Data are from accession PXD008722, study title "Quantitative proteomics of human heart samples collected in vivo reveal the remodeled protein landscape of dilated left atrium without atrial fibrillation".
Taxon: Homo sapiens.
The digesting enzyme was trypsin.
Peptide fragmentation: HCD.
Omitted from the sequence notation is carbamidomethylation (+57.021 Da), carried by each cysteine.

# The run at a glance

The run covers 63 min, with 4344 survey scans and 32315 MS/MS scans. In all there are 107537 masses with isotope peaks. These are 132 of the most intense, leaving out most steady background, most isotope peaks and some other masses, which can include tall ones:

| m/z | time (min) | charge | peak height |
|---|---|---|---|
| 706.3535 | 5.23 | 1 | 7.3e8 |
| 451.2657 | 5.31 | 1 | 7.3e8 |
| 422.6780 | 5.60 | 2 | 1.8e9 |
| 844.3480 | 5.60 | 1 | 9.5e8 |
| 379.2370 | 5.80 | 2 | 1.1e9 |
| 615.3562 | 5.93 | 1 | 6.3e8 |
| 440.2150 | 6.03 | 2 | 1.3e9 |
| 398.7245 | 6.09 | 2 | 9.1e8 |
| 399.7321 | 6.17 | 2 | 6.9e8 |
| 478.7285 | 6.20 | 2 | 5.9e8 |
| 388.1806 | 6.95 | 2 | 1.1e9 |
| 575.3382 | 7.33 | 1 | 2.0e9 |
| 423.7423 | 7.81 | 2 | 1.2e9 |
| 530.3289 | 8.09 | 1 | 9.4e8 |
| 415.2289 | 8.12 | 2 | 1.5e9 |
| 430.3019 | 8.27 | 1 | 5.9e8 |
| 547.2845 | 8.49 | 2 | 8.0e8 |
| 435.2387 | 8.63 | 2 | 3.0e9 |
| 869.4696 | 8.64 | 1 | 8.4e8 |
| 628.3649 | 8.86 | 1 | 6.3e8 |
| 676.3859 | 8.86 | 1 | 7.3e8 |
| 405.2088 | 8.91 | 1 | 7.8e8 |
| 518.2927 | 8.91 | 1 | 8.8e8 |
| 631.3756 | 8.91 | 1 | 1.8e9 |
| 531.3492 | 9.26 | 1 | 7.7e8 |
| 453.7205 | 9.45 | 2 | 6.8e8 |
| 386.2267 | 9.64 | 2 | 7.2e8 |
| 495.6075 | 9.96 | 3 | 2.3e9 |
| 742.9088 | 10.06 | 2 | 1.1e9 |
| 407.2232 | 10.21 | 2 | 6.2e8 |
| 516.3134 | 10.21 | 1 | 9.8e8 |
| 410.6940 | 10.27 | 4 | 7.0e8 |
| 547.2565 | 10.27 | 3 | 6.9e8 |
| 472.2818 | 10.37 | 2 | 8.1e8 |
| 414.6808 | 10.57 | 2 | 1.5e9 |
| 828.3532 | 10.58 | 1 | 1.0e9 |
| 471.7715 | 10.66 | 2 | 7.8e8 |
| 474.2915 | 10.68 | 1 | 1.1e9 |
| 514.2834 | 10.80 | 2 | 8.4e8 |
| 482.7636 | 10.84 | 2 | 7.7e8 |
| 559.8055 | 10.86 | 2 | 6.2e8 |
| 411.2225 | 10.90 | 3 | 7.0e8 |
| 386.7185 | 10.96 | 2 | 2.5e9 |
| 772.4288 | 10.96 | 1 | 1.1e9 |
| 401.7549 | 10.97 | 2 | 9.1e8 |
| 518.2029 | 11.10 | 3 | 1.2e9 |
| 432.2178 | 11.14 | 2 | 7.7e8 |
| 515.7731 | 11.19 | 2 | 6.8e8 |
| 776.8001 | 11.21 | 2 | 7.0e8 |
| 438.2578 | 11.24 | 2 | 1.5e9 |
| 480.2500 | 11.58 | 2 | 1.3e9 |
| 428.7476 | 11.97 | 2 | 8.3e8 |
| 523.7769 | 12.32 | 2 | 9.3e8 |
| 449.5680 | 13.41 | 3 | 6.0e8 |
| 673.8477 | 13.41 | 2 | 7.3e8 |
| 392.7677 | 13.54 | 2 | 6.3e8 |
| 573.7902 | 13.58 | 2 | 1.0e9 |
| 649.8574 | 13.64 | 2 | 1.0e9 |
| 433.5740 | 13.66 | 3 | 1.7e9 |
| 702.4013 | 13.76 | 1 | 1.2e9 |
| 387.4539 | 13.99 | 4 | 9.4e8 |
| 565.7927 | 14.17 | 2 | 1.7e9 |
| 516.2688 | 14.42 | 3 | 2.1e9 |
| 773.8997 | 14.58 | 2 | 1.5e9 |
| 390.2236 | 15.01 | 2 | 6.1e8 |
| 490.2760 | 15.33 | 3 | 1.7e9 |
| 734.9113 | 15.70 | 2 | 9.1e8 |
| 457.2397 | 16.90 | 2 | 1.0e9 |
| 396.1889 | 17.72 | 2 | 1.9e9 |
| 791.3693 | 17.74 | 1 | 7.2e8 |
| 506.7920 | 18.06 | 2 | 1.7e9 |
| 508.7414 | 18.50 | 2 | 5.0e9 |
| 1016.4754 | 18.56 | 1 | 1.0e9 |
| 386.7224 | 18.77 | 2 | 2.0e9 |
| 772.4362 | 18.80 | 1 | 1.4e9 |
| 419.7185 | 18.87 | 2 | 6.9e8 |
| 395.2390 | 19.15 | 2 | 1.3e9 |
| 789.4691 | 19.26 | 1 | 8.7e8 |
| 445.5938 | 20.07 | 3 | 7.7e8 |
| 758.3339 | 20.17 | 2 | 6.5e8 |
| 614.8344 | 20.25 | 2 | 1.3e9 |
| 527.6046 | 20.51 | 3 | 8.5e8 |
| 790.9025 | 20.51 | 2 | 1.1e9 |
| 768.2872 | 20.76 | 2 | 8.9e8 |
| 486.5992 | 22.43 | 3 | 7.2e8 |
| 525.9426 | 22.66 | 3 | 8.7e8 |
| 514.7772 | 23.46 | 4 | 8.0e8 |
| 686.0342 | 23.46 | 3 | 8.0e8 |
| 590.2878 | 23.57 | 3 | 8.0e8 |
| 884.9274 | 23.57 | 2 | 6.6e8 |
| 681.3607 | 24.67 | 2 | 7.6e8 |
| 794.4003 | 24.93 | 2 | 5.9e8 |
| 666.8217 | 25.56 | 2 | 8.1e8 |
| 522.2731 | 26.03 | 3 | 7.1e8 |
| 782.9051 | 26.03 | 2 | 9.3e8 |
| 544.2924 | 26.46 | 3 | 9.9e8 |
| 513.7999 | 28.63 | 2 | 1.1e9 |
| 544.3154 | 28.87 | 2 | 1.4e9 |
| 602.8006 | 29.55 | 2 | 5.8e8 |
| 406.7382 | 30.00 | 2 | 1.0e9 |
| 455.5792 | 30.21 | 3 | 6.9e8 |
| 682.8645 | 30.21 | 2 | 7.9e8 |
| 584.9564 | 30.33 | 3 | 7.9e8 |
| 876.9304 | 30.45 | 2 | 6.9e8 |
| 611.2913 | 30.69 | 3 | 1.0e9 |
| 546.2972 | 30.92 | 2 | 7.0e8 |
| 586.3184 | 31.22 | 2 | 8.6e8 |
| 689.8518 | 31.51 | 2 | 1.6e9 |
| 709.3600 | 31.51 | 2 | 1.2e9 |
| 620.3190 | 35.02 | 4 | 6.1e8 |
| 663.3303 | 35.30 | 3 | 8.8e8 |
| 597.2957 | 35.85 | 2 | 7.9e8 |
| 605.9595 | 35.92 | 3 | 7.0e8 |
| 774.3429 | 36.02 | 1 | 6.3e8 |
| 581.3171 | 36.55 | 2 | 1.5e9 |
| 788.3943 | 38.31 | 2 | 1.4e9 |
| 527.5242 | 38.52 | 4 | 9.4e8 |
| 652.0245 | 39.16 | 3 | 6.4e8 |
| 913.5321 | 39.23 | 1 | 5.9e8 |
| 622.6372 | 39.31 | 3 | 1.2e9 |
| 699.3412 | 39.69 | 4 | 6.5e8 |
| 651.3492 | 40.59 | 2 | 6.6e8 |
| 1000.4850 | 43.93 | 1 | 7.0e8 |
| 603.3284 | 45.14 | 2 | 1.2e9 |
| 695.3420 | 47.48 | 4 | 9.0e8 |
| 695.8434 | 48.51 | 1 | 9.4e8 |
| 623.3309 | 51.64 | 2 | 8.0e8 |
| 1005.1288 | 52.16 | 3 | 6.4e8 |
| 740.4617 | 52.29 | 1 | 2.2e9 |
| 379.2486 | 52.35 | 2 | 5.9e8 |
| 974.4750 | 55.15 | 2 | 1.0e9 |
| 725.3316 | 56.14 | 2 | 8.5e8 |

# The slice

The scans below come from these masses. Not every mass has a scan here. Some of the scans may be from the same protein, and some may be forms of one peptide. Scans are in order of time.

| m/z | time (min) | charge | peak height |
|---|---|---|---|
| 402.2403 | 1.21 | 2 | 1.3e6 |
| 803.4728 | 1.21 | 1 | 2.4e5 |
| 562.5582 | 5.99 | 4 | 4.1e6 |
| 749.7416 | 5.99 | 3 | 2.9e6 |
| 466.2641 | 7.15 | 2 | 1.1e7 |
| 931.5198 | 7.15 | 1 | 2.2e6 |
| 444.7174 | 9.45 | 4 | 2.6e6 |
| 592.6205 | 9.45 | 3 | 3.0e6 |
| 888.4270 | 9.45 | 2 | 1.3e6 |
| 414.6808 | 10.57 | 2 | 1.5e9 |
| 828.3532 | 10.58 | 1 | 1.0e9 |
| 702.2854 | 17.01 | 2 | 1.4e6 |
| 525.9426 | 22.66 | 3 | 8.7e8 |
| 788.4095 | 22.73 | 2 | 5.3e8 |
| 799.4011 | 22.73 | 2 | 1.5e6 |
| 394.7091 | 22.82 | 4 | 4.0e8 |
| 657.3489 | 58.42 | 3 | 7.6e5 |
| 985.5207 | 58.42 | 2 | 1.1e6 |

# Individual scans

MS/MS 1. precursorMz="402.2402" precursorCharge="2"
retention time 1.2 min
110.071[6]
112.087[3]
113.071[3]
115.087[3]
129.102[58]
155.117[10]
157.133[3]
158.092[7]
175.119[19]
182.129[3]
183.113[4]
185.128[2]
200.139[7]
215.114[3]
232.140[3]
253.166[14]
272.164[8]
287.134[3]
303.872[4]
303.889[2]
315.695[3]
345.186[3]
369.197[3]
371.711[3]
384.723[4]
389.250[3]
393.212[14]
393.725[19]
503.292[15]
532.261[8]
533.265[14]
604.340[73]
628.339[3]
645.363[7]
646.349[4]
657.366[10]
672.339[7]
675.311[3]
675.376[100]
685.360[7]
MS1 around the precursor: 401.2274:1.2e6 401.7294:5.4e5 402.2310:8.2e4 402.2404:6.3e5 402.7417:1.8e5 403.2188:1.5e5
Peak labels: R-NH3 immonium = 112.087; y1-NH3 = 158.092; y1 = 175.119; b2-H2O = 182.129; b2-NH3 = 183.113; b2 = 200.139; internal ATN = 287.134; y3 = 389.250; prec-NH3++ = 393.725; y4 = 503.292; y5 = 604.340; y6-H2O = 657.366; y6 = 675.376
Best candidate: KATNLTR
Est. probability: 0.99
Also possible: nothing close
From: Lipopolysaccharide-responsive and beige-like anchor protein (LRBA, P50851)

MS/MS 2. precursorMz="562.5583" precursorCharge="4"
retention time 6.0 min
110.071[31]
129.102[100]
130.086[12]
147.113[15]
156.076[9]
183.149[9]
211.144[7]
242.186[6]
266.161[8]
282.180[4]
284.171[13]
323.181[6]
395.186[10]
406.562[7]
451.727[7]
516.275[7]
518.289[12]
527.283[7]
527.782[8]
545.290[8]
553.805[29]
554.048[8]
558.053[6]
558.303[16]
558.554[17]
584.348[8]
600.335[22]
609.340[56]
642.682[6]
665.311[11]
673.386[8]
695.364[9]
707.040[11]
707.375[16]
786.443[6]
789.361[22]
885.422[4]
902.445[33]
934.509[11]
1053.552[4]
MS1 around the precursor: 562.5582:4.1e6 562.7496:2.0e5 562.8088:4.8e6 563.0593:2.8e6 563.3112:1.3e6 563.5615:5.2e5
Peak labels: H immonium = 110.071; y1-H2O = 129.102; y1-NH3 = 130.086; y1 = 147.113; internal PL-CO = 183.149; internal PL = 211.144; internal IK = 242.186; y2-H2O = 266.161; internal PLA = 282.180; y2 = 284.171; b3 = 323.181; b7++ = 395.186; y11+++ = 406.562; b8++ = 451.727; y18++++ = 516.275; prec-H2O++++ = 558.053; prec-NH3++++ = 558.303; prec-NH3++++ isotope = 558.554; y5 = 584.348; y11-H2O++ = 600.335; y11++ = 609.340; y12++ = 673.386; y19+++ = 707.040; y19+++ isotope = 707.375; b7 = 789.361; b8-NH3 = 885.422; b8 = 902.445
Best candidate: KGHHEAEIKPLAQSHATKHK
Est. probability: 0.50
Also possible: KGHHEAELKPLAQSHATKHK [0.40]
From: Myoglobin (MB, P02144)

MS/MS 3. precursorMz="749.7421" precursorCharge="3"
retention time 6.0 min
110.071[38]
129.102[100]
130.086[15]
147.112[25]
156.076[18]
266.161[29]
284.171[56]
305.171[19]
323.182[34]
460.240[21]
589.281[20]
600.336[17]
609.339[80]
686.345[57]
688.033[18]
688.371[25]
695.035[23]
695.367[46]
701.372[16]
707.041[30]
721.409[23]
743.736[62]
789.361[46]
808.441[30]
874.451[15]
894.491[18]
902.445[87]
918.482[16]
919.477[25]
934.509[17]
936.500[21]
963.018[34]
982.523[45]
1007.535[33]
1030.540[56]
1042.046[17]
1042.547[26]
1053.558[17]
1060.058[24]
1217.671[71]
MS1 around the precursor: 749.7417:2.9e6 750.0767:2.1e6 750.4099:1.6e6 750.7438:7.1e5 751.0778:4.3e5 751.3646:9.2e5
Peak labels: H immonium = 110.071; y1-H2O = 129.102; y1-NH3 = 130.086; y1 = 147.112; y2-H2O = 266.161; y2 = 284.171; b3-H2O = 305.171; b3 = 323.182; b4 = 460.240; b5 = 589.281; y11-H2O++ = 600.336; y11++ = 609.339; y18+++ = 688.033; y18+++ isotope = 688.371; y19+++ = 707.041; y6 = 721.409; prec-H2O+++ = 743.736; b7 = 789.361; y7 = 808.441; a8 = 874.451; y16++ = 894.491; b8 = 902.445; b17++ = 918.482; y8-NH3 = 919.477; y8 = 936.500; y17++ = 963.018; b18++ = 982.523; y9 = 1007.535; b9 = 1030.540; b19-H2O++ = 1042.046; b19-NH3++ = 1042.547; y19++ = 1060.058; y11 = 1217.671
Best candidate: KGHHEAEIKPLAQSHATKHK
Est. probability: 0.55
Also possible: KGHHEAELKPLAQSHATKHK [0.45]
From: Myoglobin (MB, P02144)

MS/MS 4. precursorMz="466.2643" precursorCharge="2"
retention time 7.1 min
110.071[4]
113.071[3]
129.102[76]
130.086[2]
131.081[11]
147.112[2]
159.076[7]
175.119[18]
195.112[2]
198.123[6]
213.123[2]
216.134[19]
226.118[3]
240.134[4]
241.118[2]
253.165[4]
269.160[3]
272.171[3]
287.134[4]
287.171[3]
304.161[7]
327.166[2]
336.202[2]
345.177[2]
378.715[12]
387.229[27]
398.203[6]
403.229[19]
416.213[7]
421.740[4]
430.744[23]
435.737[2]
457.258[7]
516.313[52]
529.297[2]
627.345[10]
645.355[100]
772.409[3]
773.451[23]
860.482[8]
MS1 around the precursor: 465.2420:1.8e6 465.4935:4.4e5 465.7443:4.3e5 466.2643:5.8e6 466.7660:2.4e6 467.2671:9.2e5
Peak labels: a2 = 131.081; b2 = 159.076; y1 = 175.119; internal SK-H2O = 198.123; internal SK = 216.134; b3-H2O = 269.160; y2-NH3 = 287.134; b3 = 287.171; y2 = 304.161; internal SKE-H2O = 327.166; internal SKE = 345.177; y6-NH3++ = 378.715; y6++ = 387.229; b4-H2O = 398.203; y3 = 403.229; b4 = 416.213; y7-H2O++ = 421.740; y7++ = 430.744; prec-H2O++ = 457.258; y4 = 516.313; b5 = 529.297; y5-H2O = 627.345; y5 = 645.355; y6 = 773.451; y7 = 860.482
Best candidate: ASKELVER
Est. probability: 0.99
Also possible: nothing close
From: Eukaryotic translation initiation factor 3 subunit B (EIF3B, P55884)

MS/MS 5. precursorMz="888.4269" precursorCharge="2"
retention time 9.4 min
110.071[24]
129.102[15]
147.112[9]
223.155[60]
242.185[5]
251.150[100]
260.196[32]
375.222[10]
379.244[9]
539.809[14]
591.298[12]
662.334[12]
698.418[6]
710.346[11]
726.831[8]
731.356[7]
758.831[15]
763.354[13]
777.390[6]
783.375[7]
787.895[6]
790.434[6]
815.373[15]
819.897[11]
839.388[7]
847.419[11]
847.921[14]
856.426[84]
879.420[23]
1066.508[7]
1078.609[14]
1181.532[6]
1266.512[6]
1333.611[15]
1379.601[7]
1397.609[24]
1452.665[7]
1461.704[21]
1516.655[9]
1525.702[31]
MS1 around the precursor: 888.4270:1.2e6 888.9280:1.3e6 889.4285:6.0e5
Peak labels: H immonium = 110.071; y1-H2O = 129.102; y1 = 147.112; a2 = 223.155; y2-H2O = 242.185; b2 = 251.150; y2 = 260.196; y3 = 375.222; b3 = 379.244; y5 = 591.298; y6 = 662.334; b6 = 710.346; y13-CH4SO++ = 731.356; b13++ = 758.831; y13++ = 763.354; y14-CH4SO++ = 787.895; y7 = 790.434; b14++ = 815.373; y14++ = 819.897; b7 = 839.388; prec-CH4SO++ = 856.426; prec-H2O++ = 879.420; y9 = 1066.508; y10 = 1181.532; y12-CH4SO = 1333.611; y12-H2O = 1379.601; y12 = 1397.609; b13-CH4SO = 1452.665; y13-CH4SO = 1461.704; b13 = 1516.655; y13 = 1525.702
Best candidate: HLKSEDEM[Oxidation]KASEDLK
Est. probability: 0.99
Also possible: nothing close
From: Myoglobin (MB, P02144)

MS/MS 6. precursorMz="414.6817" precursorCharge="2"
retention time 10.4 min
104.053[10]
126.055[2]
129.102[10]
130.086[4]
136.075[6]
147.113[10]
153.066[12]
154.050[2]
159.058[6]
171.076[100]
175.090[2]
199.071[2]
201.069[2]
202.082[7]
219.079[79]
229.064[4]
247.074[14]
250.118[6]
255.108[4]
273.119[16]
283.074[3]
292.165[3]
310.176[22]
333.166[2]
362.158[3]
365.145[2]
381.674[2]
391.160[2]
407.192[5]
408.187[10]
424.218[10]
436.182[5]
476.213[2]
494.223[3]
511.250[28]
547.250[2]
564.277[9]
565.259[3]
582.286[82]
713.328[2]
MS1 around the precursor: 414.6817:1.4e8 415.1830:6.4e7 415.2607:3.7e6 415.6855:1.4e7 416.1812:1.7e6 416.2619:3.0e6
Peak labels: M immonium = 104.053; y1-H2O = 129.102; y1-NH3 = 130.086; Y immonium = 136.075; y1 = 147.113; internal SN = 202.082; a2 = 219.079; b2-H2O = 229.064; b2 = 247.074; internal ASN-H2O = 255.108; internal ASN = 273.119; y2-H2O = 292.165; y2 = 310.176; internal SNY = 365.145; y3-NH3 = 407.192; y3 = 424.218; internal ASNY = 436.182; y4-NH3 = 494.223; y4 = 511.250; y5-H2O = 564.277; y5-NH3 = 565.259; y5 = 582.286; y6 = 713.328
Best candidate: DMASNYK
Est. probability: 0.99
Also possible: nothing close
From: Myoglobin (MB, P02144)

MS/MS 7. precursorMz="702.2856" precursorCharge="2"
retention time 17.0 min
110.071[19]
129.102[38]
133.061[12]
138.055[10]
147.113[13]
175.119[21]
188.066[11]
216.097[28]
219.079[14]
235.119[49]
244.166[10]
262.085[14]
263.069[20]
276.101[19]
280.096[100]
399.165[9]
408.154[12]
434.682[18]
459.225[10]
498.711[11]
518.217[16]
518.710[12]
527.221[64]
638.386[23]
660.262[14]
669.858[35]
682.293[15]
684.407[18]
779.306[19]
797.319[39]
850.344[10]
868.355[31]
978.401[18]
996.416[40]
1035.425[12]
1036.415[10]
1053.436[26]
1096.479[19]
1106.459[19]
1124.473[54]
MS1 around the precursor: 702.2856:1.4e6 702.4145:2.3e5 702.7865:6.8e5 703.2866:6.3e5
Peak labels: H immonium = 110.071; y1 = 133.061; y2-CH4SO = 216.097; internal AM[Oxidation] = 219.079; b2 = 235.119; y2-H2O = 262.085; y2-NH3 = 263.069; internal GAM[Oxidation] = 276.101; y2 = 280.096; b8++ = 399.165; y4 = 408.154; b9++ = 434.682; b10++ = 498.711; b11-H2O++ = 518.217; b11-NH3++ = 518.710; b11++ = 527.221; b7 = 682.293; b8-H2O = 779.306; b8 = 797.319; b9 = 868.355; b10-H2O = 978.401; b10 = 996.416; b11-H2O = 1035.425; b11-NH3 = 1036.415; b11 = 1053.436; a12 = 1096.479; b12-H2O = 1106.459; b12 = 1124.473
Best candidate: HPGDFGADAQGAM[Oxidation]N
Est. probability: 0.99
Also possible: nothing close
From: Myoglobin (MB, P02144)

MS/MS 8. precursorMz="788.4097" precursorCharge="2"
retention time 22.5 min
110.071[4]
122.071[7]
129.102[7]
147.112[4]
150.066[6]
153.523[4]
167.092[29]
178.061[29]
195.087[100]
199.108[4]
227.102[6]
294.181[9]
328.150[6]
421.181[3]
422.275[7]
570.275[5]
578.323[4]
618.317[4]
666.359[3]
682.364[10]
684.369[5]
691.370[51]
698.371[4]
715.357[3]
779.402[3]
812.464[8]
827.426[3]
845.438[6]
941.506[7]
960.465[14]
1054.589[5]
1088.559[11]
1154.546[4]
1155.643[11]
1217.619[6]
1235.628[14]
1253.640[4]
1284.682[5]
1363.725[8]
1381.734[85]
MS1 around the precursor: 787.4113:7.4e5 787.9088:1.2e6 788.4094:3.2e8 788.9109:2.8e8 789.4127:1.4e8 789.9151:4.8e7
Peak labels: H immonium = 110.071; y1-H2O = 129.102; y1 = 147.112; a2 = 167.092; b2 = 195.087; internal PE-CO = 199.108; internal PE = 227.102; y2 = 294.181; internal PET = 328.150; b4 = 421.181; y3 = 422.275; internal PETLE = 570.275; y9++ = 578.323; y5-H2O = 666.359; y11-H2O++ = 682.364; y5 = 684.369; y11++ = 691.370; internal PETLEK = 698.371; b12++ = 715.357; prec-H2O++ = 779.402; y6 = 812.464; y7 = 941.506; y8 = 1054.589; b10 = 1154.546; y9 = 1155.643; y10 = 1284.682; y11-H2O = 1363.725; y11 = 1381.734
Best candidate: GHPETLEKFDKFK
Est. probability: 0.99
Also possible: nothing close
From: Myoglobin (MB, P02144)

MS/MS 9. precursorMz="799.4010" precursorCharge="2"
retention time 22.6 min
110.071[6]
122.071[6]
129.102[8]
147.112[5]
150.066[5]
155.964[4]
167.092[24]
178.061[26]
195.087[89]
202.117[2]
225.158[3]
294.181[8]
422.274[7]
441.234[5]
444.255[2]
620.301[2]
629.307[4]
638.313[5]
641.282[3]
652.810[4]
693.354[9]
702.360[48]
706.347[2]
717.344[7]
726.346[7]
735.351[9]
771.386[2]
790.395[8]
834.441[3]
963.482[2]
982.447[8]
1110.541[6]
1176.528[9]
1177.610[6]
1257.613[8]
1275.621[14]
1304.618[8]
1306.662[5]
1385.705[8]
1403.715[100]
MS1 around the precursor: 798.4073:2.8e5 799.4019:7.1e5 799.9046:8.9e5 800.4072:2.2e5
Compared with scan 8, the neutral mass is about 21.98 Da heavier. Shared peaks include scan 8's b2, y1, y2 and y3. Shifted by that mass, divided by the ion's charge: that scan's b10 to 1176.528, b12++ to 726.346, y5 to 706.347, y6 to 834.441, y7 to 963.482.
Peak labels: H immonium = 110.071; y1-H2O = 129.102; y1 = 147.112; a2 = 167.092; b2 = 195.087; y2 = 294.181; y3 = 422.274; internal PETL = 441.234; b11++ = 652.810; y11-H2O++ = 693.354; y11++ = 702.360; y5 = 706.347; b12-H2O++ = 717.344; b12++ = 726.346; prec-H2O++ = 790.395; y6 = 834.441; y7 = 963.482; b10 = 1176.528; y9 = 1177.610; b11 = 1304.618; y10 = 1306.662; y11-H2O = 1385.705; y11 = 1403.715
Best candidate: GHPETLEKFDKFK with a sodium ion in place of a proton (+21.982 Da); the site is not settled
Est. probability: 0.90
Also possible: nothing close
From: Myoglobin (MB, P02144)

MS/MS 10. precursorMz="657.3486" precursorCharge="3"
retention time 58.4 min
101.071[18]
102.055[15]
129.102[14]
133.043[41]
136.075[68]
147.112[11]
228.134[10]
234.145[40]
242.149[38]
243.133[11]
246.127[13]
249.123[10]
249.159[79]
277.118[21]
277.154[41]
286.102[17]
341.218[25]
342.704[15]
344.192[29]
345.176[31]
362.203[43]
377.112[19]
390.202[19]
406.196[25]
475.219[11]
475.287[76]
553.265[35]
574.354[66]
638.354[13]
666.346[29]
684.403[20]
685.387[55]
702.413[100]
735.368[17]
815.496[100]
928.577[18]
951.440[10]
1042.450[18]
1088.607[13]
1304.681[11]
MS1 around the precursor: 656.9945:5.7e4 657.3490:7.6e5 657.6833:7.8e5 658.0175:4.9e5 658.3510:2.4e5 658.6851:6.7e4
Peak labels: Q immonium = 101.071; E immonium = 102.055; y1-H2O = 129.102; C(cam) immonium = 133.043; Y immonium = 136.075; y1 = 147.112; internal QV = 228.134; y2 = 234.145; internal IQ = 242.149; internal LE = 243.133; internal EF-CO = 249.123; a2 = 249.159; internal EF = 277.118; b2 = 277.154; internal IQV = 341.218; y6-H2O++ = 342.704; y3-H2O = 344.192; y3-NH3 = 345.176; y3 = 362.203; internal SEC = 377.112; internal LEF = 390.202; b3 = 406.196; y4 = 475.287; b4 = 553.265; y5 = 574.354; a5 = 638.354; b5 = 666.346; y6-H2O = 684.403; y6-NH3 = 685.387; y6 = 702.413; b6-H2O = 735.368; y7 = 815.496; y8 = 928.577; b8 = 1042.450; y9 = 1088.607; y11 = 1304.681
Best candidate: YLEFISECIIQVLQSK
Est. probability: 0.99
Also possible: nothing close
From: Myoglobin (MB, P02144)

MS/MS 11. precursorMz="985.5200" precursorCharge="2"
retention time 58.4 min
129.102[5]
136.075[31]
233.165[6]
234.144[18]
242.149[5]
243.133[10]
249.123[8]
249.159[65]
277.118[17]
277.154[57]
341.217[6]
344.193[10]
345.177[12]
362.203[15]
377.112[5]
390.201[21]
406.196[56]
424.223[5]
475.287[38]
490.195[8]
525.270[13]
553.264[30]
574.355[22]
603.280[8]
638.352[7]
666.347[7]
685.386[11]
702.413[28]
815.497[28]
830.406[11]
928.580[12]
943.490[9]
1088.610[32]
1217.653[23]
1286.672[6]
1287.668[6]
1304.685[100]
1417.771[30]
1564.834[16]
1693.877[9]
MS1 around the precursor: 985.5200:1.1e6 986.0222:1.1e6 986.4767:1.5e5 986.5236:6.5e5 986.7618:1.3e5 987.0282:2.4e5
Same neutral mass as scan 10, at another charge and at about the same time. The peaks in common include scan 10's y3, y4, y5, y6, y7, y8, y9 and y11.
Peak labels: y1-H2O = 129.102; Y immonium = 136.075; y2 = 234.144; internal IQ = 242.149; internal LE = 243.133; internal EF-CO = 249.123; a2 = 249.159; internal EF = 277.118; b2 = 277.154; internal IQV = 341.217; y3-H2O = 344.193; y3-NH3 = 345.177; y3 = 362.203; internal SEC = 377.112; internal LEF = 390.201; b3 = 406.196; y4 = 475.287; internal ISEC = 490.195; a4 = 525.270; b4 = 553.264; y5 = 574.355; a5 = 638.352; b5 = 666.347; y6-NH3 = 685.386; y6 = 702.413; y7 = 815.497; y8 = 928.580; y9 = 1088.610; y10 = 1217.653; y11-H2O = 1286.672; y11-NH3 = 1287.668; y11 = 1304.685; y12 = 1417.771; y13 = 1564.834; y14 = 1693.877
Best candidate: YLEFISECIIQVLQSK
Est. probability: 0.99
Also possible: nothing close
From: Myoglobin (MB, P02144)

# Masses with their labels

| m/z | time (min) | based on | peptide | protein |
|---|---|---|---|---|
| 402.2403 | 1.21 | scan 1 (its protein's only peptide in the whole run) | KATNLTR | LRBA (rests on one peptide) |
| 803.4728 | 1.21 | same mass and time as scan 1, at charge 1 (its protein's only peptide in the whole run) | KATNLTR | LRBA (rests on one peptide) |
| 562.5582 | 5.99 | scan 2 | KGHHEAEIKPLAQSHATKHK (I or L uncertain) | MB |
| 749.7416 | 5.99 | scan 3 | KGHHEAEIKPLAQSHATKHK (I or L uncertain) | MB |
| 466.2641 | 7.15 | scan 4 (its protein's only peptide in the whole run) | ASKELVER | EIF3B (rests on one peptide) |
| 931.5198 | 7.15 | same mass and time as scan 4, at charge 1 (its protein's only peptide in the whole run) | ASKELVER | EIF3B (rests on one peptide) |
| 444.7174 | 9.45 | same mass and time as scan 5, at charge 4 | HLKSEDEM[Oxidation]KASEDLK | MB |
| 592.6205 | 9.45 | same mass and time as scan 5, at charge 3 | HLKSEDEM[Oxidation]KASEDLK | MB |
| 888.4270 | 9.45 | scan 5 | HLKSEDEM[Oxidation]KASEDLK | MB |
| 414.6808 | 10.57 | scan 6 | DMASNYK | MB |
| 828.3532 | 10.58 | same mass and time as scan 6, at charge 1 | DMASNYK | MB |
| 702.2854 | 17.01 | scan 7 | HPGDFGADAQGAM[Oxidation]N | MB |
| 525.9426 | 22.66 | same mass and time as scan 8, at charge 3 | GHPETLEKFDKFK | MB |
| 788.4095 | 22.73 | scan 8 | GHPETLEKFDKFK | MB |
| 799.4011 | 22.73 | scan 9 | GHPETLEKFDKFK, carrying a sodium ion in place of a proton (+21.982 Da) at an undetermined site | MB |
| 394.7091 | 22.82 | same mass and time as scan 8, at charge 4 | GHPETLEKFDKFK | MB |
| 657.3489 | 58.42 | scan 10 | YLEFISECIIQVLQSK | MB |
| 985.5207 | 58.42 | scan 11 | YLEFISECIIQVLQSK | MB |

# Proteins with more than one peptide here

- Scans 2, 3, 5, 6, 7, 8, 9, 10 and 11: 6 peptides of Myoglobin (MB, P02144). These scans cover residues 36-63, 80-99, 104-133 and 142-148 of its 154 residues.